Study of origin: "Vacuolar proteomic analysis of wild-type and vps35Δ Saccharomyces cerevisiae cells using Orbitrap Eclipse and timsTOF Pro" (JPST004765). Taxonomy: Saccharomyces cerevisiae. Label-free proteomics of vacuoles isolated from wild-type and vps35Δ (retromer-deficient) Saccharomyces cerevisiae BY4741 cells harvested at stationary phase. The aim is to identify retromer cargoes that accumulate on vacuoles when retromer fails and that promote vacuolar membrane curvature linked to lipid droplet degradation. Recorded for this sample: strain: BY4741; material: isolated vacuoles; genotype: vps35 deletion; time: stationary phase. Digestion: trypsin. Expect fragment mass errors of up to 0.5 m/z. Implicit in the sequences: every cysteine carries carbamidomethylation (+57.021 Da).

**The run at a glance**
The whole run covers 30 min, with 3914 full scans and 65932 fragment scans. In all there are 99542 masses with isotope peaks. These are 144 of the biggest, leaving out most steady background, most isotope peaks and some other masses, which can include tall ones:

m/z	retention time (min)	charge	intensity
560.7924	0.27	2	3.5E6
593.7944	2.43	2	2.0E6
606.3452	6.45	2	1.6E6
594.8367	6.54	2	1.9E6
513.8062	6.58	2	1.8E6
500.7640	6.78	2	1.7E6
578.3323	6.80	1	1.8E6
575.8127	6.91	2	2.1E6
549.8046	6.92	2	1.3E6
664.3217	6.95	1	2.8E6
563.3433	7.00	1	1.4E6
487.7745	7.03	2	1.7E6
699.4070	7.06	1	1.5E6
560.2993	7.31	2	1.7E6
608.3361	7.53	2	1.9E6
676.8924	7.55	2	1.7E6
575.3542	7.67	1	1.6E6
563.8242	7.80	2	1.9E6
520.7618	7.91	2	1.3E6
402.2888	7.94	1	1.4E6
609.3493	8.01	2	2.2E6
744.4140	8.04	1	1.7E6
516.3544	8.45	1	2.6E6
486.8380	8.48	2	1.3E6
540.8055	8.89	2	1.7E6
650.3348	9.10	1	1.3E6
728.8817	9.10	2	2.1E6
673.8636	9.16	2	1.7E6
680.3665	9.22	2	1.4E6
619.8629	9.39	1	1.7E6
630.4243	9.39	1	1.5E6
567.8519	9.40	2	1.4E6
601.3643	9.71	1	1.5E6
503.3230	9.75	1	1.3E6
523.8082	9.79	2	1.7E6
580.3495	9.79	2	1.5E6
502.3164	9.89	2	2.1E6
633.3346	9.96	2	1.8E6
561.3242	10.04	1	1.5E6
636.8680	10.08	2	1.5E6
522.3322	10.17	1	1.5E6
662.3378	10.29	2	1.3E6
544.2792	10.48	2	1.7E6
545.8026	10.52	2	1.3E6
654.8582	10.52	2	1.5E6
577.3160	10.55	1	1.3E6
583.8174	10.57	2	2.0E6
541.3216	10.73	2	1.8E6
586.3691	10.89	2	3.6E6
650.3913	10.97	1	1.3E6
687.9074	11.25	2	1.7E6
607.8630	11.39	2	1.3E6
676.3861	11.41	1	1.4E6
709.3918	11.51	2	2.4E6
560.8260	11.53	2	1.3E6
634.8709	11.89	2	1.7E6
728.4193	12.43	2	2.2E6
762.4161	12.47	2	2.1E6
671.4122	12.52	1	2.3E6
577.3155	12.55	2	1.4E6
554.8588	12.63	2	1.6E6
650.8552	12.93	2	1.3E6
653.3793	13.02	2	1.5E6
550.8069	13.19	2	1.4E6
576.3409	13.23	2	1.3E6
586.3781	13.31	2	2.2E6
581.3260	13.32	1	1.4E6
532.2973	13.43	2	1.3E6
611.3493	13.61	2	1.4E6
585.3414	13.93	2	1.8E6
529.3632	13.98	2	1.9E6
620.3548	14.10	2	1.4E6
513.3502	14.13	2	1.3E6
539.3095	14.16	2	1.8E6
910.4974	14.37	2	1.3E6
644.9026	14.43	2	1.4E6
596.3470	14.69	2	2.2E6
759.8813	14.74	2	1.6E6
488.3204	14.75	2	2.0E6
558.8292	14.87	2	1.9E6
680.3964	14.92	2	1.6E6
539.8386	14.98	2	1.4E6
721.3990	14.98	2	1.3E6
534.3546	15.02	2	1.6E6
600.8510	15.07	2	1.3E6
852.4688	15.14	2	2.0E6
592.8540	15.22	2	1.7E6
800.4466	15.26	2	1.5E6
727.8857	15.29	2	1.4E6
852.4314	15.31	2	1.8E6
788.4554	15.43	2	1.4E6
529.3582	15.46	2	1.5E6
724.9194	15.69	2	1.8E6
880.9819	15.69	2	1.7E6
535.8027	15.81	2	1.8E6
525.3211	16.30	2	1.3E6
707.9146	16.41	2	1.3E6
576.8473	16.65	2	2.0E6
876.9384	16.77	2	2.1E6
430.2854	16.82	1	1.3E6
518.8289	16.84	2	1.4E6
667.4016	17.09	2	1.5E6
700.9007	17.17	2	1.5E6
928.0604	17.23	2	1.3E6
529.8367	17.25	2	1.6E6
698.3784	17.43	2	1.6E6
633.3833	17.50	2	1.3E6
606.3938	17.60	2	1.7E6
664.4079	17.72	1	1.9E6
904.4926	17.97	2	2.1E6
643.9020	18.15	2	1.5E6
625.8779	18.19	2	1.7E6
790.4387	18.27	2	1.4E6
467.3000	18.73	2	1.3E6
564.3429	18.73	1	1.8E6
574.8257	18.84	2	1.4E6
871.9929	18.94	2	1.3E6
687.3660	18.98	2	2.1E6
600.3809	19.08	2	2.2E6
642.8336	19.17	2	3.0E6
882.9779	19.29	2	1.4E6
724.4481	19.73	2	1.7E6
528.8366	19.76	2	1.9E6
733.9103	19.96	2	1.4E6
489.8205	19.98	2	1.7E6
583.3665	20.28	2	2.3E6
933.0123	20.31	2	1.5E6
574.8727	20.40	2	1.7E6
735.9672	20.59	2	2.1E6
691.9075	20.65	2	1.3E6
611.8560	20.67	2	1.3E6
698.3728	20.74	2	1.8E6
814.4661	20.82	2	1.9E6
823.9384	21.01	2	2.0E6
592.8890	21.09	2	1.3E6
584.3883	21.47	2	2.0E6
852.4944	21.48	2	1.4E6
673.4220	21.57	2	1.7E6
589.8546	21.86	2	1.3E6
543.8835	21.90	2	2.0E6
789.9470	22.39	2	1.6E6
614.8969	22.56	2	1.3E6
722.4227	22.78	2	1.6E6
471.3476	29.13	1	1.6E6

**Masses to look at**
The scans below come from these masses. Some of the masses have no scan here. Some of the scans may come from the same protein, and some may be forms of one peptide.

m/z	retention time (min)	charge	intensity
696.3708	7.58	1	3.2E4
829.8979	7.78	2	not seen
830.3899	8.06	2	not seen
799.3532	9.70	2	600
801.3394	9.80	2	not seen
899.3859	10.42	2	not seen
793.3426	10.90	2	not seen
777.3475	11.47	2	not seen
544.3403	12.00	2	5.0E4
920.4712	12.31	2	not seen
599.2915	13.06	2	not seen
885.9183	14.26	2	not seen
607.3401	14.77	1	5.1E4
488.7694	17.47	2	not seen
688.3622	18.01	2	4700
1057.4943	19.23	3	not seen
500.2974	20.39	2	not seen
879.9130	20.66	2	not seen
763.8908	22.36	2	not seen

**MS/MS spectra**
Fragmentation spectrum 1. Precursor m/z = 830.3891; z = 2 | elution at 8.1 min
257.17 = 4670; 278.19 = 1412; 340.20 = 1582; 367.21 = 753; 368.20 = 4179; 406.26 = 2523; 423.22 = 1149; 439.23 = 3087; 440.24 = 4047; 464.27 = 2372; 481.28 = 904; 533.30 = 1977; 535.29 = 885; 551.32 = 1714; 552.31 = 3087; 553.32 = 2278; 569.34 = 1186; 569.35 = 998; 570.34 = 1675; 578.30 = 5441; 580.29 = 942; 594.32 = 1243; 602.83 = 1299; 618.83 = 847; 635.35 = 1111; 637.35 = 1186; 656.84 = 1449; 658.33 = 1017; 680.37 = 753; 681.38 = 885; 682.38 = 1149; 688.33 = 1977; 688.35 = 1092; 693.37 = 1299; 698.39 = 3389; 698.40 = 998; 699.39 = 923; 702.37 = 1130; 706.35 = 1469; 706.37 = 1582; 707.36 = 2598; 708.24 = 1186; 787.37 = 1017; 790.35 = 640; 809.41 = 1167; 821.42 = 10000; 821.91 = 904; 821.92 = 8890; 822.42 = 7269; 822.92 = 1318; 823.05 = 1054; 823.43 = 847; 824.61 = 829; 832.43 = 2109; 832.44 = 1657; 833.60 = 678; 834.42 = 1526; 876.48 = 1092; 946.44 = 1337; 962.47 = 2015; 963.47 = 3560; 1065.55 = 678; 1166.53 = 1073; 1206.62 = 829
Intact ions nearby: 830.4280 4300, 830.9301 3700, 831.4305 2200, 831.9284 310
Fragment assignments: b2 (257.17), y2 (278.19), b3-H2O (367.21), b3-NH3 (368.20), y4 (406.26), b4-NH3 (439.23), b5-H2O (551.32), b5-NH3 (552.31), b5 (569.34), y6 (578.30), y11++ (602.83), b6-H2O (680.37), b6-NH3 (681.38), b6 (698.39), y13++ (702.37), y7 (706.37), b7-NH3 (809.41), prec-H2O++ (821.42), y8 (834.42), y9 (962.47), b9-NH3 (1065.55)
Likeliest peptide: QQQALEQQQN[Deamidated]GGAMK
Confidence: 0.65
Protein: SAGA complex subunit SPT20 (SPT20, P50875), if the peptide is right

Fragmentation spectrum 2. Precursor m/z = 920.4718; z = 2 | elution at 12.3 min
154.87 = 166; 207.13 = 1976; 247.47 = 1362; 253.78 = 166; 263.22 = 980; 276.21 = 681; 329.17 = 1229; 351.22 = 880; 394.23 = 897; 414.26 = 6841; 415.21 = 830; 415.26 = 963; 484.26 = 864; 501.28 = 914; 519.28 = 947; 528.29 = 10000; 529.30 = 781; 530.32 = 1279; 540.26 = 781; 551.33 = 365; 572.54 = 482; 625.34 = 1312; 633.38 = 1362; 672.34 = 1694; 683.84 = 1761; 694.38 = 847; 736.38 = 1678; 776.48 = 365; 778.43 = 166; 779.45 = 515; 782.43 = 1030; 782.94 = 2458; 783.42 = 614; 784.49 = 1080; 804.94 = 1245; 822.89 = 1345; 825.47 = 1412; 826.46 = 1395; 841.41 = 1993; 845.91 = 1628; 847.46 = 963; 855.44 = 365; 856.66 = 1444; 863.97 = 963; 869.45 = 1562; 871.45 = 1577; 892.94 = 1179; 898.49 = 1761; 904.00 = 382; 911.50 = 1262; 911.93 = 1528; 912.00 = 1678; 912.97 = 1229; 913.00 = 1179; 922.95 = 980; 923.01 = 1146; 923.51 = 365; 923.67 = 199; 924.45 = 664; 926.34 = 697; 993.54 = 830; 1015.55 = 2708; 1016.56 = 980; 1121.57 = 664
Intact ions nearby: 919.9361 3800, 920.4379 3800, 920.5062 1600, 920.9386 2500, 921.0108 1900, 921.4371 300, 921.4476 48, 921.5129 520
Fragment assignments: y2 (276.21), b3 (414.26), b3 isotope (415.21), y4-H2O (501.28), y4 (519.28), b4 (528.29), b4 isotope (529.30), b5 (625.34), b6-H2O (694.38), y14++ (782.43), b7 (825.47), y7 (847.46), y15++ (863.97), prec-H2O++ (911.50), b9 (993.54), y9 (1015.55), y9 isotope (1016.56), b10 (1121.57)
Likeliest peptide: LYHNPSLPAQSIQDTR
Confidence: 0.99
Protein: Carboxylic acid transporter protein homolog (JEN1, P36035)

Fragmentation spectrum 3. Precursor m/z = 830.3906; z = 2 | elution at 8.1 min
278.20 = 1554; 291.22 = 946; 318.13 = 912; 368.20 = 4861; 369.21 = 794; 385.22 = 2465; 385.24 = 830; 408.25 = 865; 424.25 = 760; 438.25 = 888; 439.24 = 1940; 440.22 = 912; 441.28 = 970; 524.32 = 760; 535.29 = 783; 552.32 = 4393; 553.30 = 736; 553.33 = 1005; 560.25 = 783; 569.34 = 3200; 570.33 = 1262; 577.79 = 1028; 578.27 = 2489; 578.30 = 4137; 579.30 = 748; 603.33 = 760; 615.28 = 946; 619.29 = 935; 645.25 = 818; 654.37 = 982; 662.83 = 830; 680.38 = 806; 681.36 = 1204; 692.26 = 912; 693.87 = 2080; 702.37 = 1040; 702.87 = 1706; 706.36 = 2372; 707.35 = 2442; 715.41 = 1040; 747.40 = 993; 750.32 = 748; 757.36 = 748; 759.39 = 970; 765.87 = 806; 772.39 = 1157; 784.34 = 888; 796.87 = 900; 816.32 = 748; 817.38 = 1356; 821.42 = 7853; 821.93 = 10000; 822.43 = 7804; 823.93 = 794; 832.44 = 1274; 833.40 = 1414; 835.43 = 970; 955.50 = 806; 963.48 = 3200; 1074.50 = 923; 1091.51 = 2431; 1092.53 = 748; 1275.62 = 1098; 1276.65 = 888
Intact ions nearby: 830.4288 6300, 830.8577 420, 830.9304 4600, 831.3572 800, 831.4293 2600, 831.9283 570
Fragment assignments: y2 (278.20), b3-NH3 (368.20), b3-NH3 isotope (369.21), b3 (385.22), b4-H2O (438.25), b4-NH3 (439.24), b5-NH3 (552.32), b5-NH3 isotope (553.30), y6-H2O (560.25), b5 (569.34), b5 isotope (570.33), y6 (578.30), y6 isotope (579.30), b6-H2O (680.38), b6-NH3 (681.36), y13++ (702.37), y7 (706.36), y8-H2O (816.32), y8-NH3 (817.38), prec-H2O++ (821.42), y10-NH3 (1074.50), y10 (1091.51), y10 isotope (1092.53), y12 (1275.62), y12 isotope (1276.65)
Likeliest peptide: QQQALEQQQN[Deamidated]GGAMK
Confidence: 0.90
Protein: SAGA complex subunit SPT20 (SPT20, P50875)

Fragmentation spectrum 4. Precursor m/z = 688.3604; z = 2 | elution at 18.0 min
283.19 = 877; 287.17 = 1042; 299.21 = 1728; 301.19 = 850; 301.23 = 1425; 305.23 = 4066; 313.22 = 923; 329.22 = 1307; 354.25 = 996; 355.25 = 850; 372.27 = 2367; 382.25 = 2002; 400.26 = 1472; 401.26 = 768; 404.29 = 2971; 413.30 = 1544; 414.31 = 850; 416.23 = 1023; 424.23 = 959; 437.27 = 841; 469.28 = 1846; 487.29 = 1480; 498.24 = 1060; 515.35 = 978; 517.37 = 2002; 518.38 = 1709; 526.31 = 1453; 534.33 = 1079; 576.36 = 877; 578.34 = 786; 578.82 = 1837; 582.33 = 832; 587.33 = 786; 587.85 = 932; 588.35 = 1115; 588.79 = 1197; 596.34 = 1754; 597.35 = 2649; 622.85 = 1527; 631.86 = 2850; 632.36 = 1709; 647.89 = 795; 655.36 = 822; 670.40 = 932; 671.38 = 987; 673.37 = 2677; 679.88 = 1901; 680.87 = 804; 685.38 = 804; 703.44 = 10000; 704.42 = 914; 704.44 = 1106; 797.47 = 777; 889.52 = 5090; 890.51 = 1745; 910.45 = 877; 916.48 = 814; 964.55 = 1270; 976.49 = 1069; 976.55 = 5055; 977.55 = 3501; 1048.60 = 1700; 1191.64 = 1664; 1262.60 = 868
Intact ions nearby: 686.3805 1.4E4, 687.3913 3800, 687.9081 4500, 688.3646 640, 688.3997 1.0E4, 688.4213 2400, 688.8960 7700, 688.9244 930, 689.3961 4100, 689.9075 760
Fragment assignments: y3-H2O (287.17), a4 (301.23), y3 (305.23), b4 (329.22), a5 (372.27), b5-H2O (382.25), b5 (400.26), y4 (404.29), b6-H2O (469.28), b6 (487.29), y5 (517.37), y12-H2O++ (587.33), y12++ (596.34), y13++ (631.86), b7-H2O (655.36), b7 (673.37), y7-H2O (685.38), y7 (703.44), y7 isotope (704.42), y8 (889.52), y8 isotope (890.51), y9 (976.55), y9 isotope (977.55), y12 (1191.64), y13 (1262.60)
Likeliest peptide: LAGSASWGELVTGK
Confidence: 0.99
Protein: Probable glucose transporter HXT5 (HXT5, P38695)

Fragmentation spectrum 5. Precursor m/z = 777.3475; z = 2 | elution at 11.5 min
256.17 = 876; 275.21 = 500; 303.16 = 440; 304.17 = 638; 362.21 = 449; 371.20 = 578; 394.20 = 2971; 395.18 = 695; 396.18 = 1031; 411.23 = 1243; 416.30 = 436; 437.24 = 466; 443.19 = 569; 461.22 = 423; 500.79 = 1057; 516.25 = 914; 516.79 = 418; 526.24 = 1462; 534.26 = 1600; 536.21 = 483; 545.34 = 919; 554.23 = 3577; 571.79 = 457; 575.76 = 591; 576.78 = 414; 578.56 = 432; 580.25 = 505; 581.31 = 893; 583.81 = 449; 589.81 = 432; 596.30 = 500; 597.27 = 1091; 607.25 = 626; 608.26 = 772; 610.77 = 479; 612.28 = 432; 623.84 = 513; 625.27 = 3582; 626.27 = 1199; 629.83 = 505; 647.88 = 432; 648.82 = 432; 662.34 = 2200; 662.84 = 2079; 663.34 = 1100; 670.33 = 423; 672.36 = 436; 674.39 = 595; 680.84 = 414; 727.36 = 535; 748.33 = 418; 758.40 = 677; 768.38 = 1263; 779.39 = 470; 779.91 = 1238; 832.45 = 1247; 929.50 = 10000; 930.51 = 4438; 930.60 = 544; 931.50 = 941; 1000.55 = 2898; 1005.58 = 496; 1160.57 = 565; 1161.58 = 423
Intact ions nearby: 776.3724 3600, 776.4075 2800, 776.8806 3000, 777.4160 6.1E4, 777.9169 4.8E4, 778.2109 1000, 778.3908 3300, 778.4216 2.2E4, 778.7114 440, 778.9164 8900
Fragment assignments: y2 (303.16), b3 (394.20), b3 isotope (395.18), y3 (416.30), y9++ (500.79), a4 (526.24), b4-H2O (536.21), y4 (545.34), b4 (554.23), a5 (597.27), b5-H2O (607.25), b5 (625.27), b5 isotope (626.27), y11++ (662.34), y5 (674.39), y6-NH3 (758.40), prec-H2O++ (768.38), b7 (779.39), y7 (832.45), y8 (929.50), y8 isotope (930.51), y9 (1000.55), y10 (1160.57), y10 isotope (1161.58)
Likeliest peptide: TEYCAPGTEELQR
Confidence: 0.99
Protein: Calpain-like protease 1 (RIM13, Q03792)

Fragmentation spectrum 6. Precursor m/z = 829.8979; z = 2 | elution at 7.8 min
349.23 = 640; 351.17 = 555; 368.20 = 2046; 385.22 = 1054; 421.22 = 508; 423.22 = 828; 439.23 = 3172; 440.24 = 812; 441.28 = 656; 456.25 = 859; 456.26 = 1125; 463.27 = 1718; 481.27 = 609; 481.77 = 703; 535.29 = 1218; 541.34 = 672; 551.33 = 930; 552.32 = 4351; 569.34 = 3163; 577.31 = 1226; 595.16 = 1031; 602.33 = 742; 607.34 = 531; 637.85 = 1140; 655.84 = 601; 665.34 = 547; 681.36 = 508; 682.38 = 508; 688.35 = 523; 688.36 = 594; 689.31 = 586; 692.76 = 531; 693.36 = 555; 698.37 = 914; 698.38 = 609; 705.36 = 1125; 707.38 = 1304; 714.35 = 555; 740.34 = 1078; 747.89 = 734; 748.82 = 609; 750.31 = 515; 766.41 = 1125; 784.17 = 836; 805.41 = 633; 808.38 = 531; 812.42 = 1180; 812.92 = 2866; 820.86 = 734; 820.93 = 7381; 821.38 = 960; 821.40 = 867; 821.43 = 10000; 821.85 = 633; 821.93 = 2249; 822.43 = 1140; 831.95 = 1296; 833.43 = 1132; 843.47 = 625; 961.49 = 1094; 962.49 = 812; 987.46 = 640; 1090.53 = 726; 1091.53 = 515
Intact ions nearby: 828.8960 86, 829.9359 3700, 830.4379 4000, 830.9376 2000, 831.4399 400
Fragment assignments: y3 (349.23), b3-NH3 (368.20), b3 (385.22), b4-NH3 (439.23), b4-NH3 isotope (440.24), b4 (456.26), y5 (463.27), y9++ (481.27), a5 (541.34), b5-H2O (551.33), b5-NH3 (552.32), b5 (569.34), y6 (577.31), y11++ (602.33), y12++ (637.85), b6-NH3 (681.36), y7-NH3 (688.36), b6 (698.37), y7 (705.36), b7-H2O (808.38), prec-H2O++ (820.93), y8 (833.43), y9 (961.49), y9 isotope (962.49), y10 (1090.53), y10 isotope (1091.53)
Likeliest peptide: QQQALEQQQNGGAMK
Confidence: 0.99
Protein: SAGA complex subunit SPT20 (SPT20, P50875)

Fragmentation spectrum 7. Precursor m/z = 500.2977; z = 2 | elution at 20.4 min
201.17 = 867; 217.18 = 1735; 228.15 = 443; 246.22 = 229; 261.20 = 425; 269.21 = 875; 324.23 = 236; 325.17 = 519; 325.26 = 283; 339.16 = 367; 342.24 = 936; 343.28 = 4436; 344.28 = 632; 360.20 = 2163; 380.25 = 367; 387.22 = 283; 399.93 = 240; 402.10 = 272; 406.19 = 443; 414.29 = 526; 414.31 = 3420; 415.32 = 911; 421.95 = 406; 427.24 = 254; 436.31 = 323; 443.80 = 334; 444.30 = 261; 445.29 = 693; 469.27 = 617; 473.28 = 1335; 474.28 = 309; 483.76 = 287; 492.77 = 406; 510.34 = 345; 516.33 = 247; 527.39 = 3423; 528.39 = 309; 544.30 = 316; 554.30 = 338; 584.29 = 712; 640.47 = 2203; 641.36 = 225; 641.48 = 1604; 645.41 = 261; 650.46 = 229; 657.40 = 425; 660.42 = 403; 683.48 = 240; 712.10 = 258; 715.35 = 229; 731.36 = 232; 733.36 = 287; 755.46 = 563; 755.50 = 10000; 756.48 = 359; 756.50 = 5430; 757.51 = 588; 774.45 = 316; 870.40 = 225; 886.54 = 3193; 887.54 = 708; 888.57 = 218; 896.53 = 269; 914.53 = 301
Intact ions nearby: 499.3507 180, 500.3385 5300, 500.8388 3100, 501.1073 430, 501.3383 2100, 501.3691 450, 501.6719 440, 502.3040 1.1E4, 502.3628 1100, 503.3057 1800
Fragment assignments: a2 (217.18), y2 (246.22), y3-H2O (325.26), b3-H2O (342.24), y3 (343.28), b3 (360.20), y4 (414.31), y4 isotope (415.32), a4 (445.29), b4 (473.28), b4 isotope (474.28), y5-NH3 (510.34), y5 (527.39), y5 isotope (528.39), y6 (640.47), y6 isotope (641.36), b6 (657.40), y7 (755.50), y7 isotope (756.48), y8 (886.54), y8 isotope (887.54)
Likeliest peptide: LMDLLAPVK
Confidence: 0.99
Protein: Uncharacterized membrane protein YJL163C (YJL163C, P46996)

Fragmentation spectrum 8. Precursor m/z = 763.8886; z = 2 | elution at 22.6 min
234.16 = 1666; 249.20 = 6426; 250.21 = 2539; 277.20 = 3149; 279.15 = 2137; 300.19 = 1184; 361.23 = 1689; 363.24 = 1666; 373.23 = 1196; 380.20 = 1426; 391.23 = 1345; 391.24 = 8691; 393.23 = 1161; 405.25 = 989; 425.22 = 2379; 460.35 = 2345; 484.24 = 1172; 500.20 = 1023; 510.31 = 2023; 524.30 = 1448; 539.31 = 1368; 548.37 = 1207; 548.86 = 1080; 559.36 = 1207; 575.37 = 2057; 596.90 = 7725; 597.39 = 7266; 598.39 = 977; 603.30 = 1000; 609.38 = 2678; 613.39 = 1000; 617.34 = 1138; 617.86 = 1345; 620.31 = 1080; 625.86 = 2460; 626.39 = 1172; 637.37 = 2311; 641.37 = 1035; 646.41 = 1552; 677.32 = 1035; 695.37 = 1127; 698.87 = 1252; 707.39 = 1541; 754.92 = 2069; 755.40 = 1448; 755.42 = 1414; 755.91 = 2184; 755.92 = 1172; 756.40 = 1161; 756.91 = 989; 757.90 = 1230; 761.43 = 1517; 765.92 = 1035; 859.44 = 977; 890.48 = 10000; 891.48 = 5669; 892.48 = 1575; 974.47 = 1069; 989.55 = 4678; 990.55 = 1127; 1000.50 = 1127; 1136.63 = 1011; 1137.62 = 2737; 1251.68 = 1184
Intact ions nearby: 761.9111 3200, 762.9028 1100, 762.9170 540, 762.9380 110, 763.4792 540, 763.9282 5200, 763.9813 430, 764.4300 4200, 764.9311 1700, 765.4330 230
Fragment assignments: a2 (249.20), b2 (277.20), a3 (363.24), b3-H2O or y3 (373.23), b3 (391.24), y4 (460.35), a4 (510.31), y5 (575.37), a5 (609.38), b5-NH3 (620.31), y11++ (625.86), b5 (637.37), y6 (646.41), y12++ (707.39), prec-H2O++ (754.92), y7 (761.43), y8 (890.48), y8 isotope (891.48), y9 (989.55), y9 isotope (990.55), y10 (1136.63)
Likeliest peptide: LYNFVEDADSILK
Confidence: 0.99
Protein: SAGA complex subunit SPT20 (SPT20, P50875)

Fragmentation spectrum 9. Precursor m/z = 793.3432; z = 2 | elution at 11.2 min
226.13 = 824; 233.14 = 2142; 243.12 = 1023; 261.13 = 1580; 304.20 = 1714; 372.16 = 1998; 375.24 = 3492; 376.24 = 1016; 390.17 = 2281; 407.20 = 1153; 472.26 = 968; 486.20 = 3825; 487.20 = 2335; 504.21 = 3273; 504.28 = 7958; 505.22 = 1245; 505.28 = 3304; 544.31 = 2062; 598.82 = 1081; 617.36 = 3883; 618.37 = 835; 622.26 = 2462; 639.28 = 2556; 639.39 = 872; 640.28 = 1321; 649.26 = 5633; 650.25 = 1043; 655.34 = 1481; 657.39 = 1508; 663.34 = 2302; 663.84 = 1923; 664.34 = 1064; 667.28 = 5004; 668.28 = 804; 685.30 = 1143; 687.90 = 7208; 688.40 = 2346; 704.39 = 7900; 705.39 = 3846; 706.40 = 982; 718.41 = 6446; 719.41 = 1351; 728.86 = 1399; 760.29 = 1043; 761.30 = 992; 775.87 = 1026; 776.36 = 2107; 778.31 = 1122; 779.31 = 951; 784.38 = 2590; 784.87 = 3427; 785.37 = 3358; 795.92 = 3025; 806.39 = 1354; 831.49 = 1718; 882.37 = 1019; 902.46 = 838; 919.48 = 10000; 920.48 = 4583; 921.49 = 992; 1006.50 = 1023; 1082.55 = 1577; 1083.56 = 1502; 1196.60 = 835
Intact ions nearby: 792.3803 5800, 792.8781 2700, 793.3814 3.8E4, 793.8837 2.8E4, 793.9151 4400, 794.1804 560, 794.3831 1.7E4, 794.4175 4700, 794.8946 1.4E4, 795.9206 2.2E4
Fragment assignments: a2 (233.14), b2-H2O (243.12), b2 (261.13), y2 (304.20), b3-H2O (372.16), y3 (375.24), y3 isotope (376.24), b3 (390.17), b4-H2O (486.20), y4 (504.28), y4 isotope (505.22), y10++ (598.82), y5 (617.36), y5 isotope (618.37), a5 (639.28), b5-H2O (649.26), y11++ (663.34), b5 (667.28), b5 isotope (668.28), y6 (704.39), y6 isotope (705.39), y12++ (728.86), b6-NH3 (778.31), prec-H2O++ (784.38), b7 (882.37), y8-NH3 (902.46), y8 (919.48), y8 isotope (920.48), y9 (1082.55), y10 (1196.60)
Likeliest peptide: EMENYQSSIEAER
Confidence: 0.99
Protein: Probable glucose transporter HXT5 (HXT5, P38695)

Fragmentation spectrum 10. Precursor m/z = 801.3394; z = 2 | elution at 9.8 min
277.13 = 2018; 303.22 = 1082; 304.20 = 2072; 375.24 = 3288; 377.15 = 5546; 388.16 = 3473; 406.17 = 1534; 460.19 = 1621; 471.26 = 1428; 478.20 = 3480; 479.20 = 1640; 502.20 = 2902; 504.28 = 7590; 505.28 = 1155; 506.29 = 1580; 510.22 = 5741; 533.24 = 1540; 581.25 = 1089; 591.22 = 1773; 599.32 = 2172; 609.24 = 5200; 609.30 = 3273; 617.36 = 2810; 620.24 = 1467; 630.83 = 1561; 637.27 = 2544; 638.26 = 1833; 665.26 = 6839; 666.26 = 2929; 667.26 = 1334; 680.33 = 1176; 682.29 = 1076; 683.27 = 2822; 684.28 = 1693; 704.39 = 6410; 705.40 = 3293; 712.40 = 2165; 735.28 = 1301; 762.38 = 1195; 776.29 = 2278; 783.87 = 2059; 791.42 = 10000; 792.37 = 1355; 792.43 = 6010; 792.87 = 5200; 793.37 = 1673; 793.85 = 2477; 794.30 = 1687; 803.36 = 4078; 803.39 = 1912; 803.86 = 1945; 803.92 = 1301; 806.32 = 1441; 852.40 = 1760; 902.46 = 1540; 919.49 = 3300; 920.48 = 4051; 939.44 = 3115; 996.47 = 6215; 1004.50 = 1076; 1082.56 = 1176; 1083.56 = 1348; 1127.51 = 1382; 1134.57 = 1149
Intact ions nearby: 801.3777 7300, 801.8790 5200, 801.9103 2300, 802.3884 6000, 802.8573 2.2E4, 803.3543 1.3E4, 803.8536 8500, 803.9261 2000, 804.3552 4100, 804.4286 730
Relative to scan 9, the neutral mass is about 15.99 Da heavier. The peaks in common include scan 9's y2, y3, y4, y5, y6, y8 and y9. Shifted by that mass: scan 9's b2 to 277.13, b3 to 406.17, b5 to 683.27.
Fragment assignments: b2 (277.13), y2 (304.20), y3 (375.24), b3-H2O (388.16), b3 (406.17), b4-H2O (502.20), y4 (504.28), y4 isotope (505.28), y5 (617.36), b5-H2O (665.26), b5 (683.27), y6 (704.39), y6 isotope (705.40), y7 (791.42), b6-NH3 (794.30), y8-NH3 (902.46), y8 (919.49), y9 (1082.56)
Likeliest peptide: EM[Oxidation]ENYQSSIEAER
Confidence: 0.99
Protein: Probable glucose transporter HXT5 (HXT5, P38695)

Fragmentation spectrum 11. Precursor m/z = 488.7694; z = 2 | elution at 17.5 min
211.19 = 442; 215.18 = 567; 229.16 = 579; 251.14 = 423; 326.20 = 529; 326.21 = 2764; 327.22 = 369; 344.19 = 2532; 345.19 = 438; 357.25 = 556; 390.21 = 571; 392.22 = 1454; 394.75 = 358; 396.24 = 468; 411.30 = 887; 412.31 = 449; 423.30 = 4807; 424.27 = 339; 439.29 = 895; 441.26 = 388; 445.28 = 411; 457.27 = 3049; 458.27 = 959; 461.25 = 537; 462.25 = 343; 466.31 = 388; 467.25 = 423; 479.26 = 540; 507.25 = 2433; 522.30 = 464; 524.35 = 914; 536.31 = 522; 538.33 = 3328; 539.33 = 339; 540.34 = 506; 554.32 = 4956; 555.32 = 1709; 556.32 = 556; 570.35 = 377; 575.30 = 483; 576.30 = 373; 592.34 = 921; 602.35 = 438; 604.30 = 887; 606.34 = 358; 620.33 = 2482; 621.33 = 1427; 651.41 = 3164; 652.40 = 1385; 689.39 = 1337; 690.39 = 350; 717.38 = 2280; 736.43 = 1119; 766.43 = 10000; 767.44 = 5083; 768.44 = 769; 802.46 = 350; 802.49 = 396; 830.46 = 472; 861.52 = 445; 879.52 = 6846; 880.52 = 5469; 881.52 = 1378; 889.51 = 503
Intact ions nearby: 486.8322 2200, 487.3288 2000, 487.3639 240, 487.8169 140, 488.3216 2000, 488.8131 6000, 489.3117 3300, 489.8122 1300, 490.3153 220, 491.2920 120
Fragment assignments: b2 (211.19), b3 (326.21), a4 (411.30), y3 (423.30), y3 isotope (424.27), b4 (439.29), b5-H2O (536.31), y4 (538.33), y4 isotope (539.33), b5 (554.32), b5 isotope (555.32), y5 (651.41), y5 isotope (652.40), a6 (689.39), b6 (717.38), y6 (766.43), y6 isotope (767.44), a7 (802.49), b7 (830.46), y7-H2O (861.52), y7 (879.52)
Likeliest peptide: PLDIDYLK
Confidence: 0.99
Protein: Ribosomal RNA-processing protein 7 (RRP7, P25368)

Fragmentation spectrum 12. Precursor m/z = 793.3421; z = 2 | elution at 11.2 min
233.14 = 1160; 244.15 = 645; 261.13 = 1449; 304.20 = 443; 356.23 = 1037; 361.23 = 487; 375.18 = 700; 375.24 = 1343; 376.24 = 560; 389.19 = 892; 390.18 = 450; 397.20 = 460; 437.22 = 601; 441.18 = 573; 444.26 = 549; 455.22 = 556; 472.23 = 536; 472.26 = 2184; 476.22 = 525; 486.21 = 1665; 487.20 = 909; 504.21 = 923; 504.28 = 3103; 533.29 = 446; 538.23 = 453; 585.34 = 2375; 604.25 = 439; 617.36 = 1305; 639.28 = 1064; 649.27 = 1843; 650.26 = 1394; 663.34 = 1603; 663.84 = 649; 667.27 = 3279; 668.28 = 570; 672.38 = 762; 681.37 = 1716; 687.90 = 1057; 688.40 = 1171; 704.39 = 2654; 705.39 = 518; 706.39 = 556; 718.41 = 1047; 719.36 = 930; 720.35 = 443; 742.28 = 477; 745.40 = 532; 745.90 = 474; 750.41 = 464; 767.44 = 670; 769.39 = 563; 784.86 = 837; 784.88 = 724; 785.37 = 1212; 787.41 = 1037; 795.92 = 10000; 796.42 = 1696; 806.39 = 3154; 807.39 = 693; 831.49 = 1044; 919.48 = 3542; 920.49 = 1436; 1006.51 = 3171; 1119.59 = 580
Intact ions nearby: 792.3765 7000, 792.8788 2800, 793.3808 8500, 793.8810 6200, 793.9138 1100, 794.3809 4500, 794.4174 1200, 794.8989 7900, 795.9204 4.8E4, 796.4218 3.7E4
The same precursor as scan 9 and at about the same time. Shared peaks include scan 9's b5, y2, y3, y4, y5, y6, y8 and y11++.
Fragment assignments: a2 (233.14), b2 (261.13), y2 (304.20), y3 (375.24), b3 (390.18), a4 (476.22), b4-H2O (486.21), y4 (504.28), y5 (617.36), a5 (639.28), b5-H2O (649.27), y11++ (663.34), b5 (667.27), b5 isotope (668.28), y6 (704.39), y6 isotope (705.39), y8 (919.48), y8 isotope (920.49)
Likeliest peptide: EMENYQSSIEAER
Confidence: 0.99
Protein: Probable glucose transporter HXT5 (HXT5, P38695)

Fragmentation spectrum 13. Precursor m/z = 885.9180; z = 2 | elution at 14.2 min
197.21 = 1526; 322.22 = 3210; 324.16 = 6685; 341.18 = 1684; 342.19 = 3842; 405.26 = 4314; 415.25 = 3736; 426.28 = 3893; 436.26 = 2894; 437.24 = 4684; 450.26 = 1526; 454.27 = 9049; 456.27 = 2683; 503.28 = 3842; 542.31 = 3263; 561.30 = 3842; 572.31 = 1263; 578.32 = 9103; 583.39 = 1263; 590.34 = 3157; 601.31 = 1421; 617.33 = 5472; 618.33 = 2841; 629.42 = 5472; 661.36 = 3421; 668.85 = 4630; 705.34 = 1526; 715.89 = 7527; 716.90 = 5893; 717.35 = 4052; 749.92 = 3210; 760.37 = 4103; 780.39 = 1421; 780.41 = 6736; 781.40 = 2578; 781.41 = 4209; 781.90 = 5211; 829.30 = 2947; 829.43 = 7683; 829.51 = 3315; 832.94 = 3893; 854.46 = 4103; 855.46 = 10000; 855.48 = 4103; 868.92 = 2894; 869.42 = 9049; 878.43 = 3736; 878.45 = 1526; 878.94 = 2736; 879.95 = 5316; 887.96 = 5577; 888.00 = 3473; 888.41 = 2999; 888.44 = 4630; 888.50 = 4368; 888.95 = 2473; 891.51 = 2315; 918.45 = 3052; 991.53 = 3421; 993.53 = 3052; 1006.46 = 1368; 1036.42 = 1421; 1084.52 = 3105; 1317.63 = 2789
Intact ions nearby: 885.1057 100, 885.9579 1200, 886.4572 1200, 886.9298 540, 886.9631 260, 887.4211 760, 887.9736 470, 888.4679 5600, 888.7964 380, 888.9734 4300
Fragment assignments: b3-NH3 (324.16), b3 (341.18), a4 (426.28), b4-H2O (436.26), b4-NH3 (437.24), y4 (450.26), b4 (454.27), y5 (578.32), b5 (617.33), b5 isotope (618.33), y11++ (715.89), b6 (780.41), b6 isotope (781.40), y13++ (829.30), y7 (854.46), y8 (991.53), y10 (1317.63)
Likeliest peptide: NPELYYHYIQESSK
Confidence: 0.99
Protein: Pre-mRNA-splicing factor PRP9 (PRP9, P19736)

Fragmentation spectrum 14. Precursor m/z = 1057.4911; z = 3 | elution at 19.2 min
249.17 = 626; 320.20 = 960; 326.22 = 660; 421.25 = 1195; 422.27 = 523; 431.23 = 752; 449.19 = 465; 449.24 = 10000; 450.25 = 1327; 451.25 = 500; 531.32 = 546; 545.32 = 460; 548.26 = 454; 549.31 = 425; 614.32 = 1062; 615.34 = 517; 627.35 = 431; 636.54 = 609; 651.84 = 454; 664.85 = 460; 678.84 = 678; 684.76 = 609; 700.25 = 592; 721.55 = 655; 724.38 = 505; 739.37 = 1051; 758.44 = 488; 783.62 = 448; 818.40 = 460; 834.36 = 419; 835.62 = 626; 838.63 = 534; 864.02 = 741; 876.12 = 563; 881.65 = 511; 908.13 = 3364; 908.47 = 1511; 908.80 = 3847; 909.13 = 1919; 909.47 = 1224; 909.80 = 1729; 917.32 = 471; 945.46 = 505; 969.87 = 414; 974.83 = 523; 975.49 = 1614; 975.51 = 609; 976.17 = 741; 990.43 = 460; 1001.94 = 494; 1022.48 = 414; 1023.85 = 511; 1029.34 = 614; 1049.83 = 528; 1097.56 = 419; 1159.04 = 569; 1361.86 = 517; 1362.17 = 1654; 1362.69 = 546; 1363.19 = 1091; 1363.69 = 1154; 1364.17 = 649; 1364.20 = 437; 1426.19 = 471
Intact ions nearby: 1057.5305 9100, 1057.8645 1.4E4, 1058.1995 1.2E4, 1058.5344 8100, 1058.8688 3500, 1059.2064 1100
Fragment assignments: b2 (249.17), b3 (320.20), a4 (421.25), b4-H2O (431.23), b4 (449.24), b4 isotope (450.25), y10++ (614.32), y11++ (678.84), y6 (739.37), b17++ (908.13), y24++ (1361.86), y25++ (1426.19)
Likeliest peptide: TFAEPPLVDGEGNPINYEPEVYNPDHEK
Confidence: 0.70
Protein: Carboxylic acid transporter protein homolog (JEN1, P36035), if the peptide is right

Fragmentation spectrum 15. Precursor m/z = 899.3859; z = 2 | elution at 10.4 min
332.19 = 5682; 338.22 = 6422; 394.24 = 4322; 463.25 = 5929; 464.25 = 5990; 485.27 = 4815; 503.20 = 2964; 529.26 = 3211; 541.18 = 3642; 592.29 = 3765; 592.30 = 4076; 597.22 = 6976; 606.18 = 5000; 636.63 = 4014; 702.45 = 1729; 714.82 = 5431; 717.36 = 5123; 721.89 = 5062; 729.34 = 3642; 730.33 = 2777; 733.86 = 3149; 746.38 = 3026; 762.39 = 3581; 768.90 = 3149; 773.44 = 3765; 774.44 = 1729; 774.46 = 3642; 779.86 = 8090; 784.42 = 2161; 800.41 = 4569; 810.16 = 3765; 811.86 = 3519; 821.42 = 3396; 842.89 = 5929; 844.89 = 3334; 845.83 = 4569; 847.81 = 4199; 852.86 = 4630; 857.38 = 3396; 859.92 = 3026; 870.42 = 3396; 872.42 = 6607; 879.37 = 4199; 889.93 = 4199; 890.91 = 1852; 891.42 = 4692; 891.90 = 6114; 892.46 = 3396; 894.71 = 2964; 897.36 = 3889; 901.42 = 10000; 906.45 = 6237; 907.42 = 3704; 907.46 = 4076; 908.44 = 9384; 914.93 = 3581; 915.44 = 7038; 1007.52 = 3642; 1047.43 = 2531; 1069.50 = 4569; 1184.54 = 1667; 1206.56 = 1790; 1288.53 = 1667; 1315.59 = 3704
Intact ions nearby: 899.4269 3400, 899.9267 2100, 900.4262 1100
Fragment assignments: b3-H2O (338.22), y3 (463.25), b4 (485.27), y4 (592.30), y12++ (721.89), b6 (729.34), y6 (762.39), y14++ (842.89), y8 (906.45), y8 isotope (907.42), y9 (1069.50), y10 (1184.54), b11 (1206.56)
Likeliest peptide: LQNEEDYSGGIEQCR
Confidence: 0.99
Protein: Calpain-like protease 1 (RIM13, Q03792)

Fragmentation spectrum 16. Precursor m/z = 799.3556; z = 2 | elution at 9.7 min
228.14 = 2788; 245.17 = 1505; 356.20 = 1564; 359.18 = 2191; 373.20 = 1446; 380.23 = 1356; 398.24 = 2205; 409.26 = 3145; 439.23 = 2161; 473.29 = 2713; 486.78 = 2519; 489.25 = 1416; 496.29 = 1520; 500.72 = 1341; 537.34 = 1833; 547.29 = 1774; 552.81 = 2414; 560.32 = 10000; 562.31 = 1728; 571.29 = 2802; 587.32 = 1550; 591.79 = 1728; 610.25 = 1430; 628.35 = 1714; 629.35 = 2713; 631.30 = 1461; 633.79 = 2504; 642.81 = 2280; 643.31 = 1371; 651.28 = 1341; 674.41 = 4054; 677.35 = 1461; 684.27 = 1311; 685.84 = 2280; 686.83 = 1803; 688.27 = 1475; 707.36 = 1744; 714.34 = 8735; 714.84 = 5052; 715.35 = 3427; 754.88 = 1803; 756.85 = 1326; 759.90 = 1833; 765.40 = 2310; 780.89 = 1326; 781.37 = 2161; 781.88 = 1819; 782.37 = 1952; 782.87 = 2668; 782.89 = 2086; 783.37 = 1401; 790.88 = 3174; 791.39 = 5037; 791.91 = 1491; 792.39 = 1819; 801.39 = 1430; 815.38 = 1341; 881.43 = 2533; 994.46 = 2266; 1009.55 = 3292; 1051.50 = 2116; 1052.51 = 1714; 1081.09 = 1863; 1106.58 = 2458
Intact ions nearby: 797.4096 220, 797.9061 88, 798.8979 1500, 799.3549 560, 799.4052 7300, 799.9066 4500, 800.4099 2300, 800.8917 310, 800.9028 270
Fragment assignments: b3 (228.14), y2-NH3 (245.17), b5-H2O (398.24), y3 (409.26), y4 (537.34), b6 (547.29), y10++ (591.79), y5 (651.28), y12++ (685.84), y13++ (714.34), y6 (765.40), b9-H2O (815.38), y8 (994.46), y9 (1051.50), y9 isotope (1052.51)
Likeliest peptide: AVGSTMGNDNNQFSR
Confidence: 0.99
Protein: SAGA complex subunit SPT20 (SPT20, P50875)

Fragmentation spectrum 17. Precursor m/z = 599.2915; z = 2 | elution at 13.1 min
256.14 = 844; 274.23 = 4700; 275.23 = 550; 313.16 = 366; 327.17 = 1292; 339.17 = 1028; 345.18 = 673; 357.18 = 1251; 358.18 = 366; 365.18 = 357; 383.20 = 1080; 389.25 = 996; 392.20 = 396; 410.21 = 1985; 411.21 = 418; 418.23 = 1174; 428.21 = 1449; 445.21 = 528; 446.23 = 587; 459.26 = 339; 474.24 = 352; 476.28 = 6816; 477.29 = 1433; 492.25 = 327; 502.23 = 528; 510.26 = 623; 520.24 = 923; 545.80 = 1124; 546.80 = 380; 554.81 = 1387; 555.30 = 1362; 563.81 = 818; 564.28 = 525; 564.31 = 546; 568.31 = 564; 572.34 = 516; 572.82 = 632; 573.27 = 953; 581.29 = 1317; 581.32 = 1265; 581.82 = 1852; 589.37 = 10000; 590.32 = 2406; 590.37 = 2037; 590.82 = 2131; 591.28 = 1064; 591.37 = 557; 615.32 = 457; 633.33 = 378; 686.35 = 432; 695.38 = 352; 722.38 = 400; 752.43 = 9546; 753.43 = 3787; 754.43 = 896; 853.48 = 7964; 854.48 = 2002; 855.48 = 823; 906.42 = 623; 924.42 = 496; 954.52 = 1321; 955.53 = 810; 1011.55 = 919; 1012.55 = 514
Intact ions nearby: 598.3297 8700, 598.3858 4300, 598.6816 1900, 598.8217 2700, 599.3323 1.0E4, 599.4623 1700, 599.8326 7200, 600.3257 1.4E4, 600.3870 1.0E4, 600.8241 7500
Fragment assignments: y2-H2O (256.14), y2 (274.23), b4-H2O (327.17), b4 (345.18), y3 (389.25), a5 or y7-H2O++ (418.23), b5-H2O (428.21), b5 (446.23), y4-NH3 (459.26), y4 (476.28), y4 isotope (477.29), y10++ (563.81), y5-NH3 (572.34), a6 (581.29), y5 (589.37), b7 (722.38), y6 (752.43), y6 isotope (753.43), y7 (853.48), y7 isotope (854.48), b9-H2O (906.42), b9 (924.42), y8 (954.52), y8 isotope (955.53), y9 (1011.55), y9 isotope (1012.55)
Likeliest peptide: AN[Deamidated]GTTYLSDVR
Confidence: 0.98
Protein: Probable glucose transporter HXT5 (HXT5, P38695)

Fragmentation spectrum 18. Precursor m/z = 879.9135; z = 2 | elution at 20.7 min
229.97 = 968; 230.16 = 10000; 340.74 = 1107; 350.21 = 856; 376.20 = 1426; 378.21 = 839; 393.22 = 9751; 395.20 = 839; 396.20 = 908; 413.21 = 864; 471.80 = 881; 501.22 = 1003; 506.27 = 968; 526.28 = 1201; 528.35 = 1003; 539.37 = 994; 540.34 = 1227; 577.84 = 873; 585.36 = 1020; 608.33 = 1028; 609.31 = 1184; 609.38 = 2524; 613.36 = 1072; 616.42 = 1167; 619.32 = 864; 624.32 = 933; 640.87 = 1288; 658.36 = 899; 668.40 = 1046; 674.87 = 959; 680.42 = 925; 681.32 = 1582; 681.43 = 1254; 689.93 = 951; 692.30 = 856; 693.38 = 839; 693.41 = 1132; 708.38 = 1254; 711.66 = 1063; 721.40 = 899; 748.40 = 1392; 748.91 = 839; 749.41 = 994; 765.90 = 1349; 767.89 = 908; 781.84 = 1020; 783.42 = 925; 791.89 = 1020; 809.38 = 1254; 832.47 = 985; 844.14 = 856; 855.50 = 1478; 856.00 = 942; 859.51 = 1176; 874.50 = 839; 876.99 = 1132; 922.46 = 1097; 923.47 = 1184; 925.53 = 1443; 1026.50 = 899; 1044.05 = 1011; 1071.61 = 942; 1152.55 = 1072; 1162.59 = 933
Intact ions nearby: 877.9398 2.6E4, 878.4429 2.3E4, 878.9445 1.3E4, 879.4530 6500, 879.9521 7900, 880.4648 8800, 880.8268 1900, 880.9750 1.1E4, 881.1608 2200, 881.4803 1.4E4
Fragment assignments: none made
Likeliest peptide: unidentified

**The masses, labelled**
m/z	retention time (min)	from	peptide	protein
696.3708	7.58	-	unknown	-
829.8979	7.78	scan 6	QQQALEQQQNGGAMK	SPT20
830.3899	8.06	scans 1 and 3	QQQALEQQQN[Deamidated]GGAMK	SPT20
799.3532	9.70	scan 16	AVGSTMGNDNNQFSR	SPT20
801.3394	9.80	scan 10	EM[Oxidation]ENYQSSIEAER	HXT5
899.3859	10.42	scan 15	LQNEEDYSGGIEQCR	RIM13
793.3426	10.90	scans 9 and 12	EMENYQSSIEAER	HXT5
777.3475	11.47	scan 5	TEYCAPGTEELQR	RIM13
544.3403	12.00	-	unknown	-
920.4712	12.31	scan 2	LYHNPSLPAQSIQDTR	JEN1
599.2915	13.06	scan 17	AN[Deamidated]GTTYLSDVR	HXT5
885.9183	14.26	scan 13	NPELYYHYIQESSK	PRP9
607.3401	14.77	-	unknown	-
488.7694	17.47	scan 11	PLDIDYLK	RRP7
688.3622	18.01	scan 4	LAGSASWGELVTGK	HXT5
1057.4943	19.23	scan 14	TFAEPPLVDGEGNPINYEPEVYNPDHEK (uncertain)	JEN1, if the peptide is right
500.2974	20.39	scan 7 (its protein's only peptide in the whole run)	LMDLLAPVK	YJL163C (rests on one peptide)
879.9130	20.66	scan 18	unknown	-
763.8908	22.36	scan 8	LYNFVEDADSILK	SPT20

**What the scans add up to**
- Scans 3, 6, 8 and 16: 3 peptides of SAGA complex subunit SPT20 (SPT20, P50875). These scans cover residues 116-128, 463-477 and 525-539 of its 604 residues. Scan 1 may belong here too.
- Scans 4, 9, 10, 12 and 17: 3 peptides of Probable glucose transporter HXT5 (HXT5, P38695). These scans cover residues 125-135 and 313-339 of its 592 residues.
- Scans 5 and 15: 2 peptides of Calpain-like protease 1 (RIM13, Q03792). These scans cover residues 89-101 and 109-123 of its 727 residues.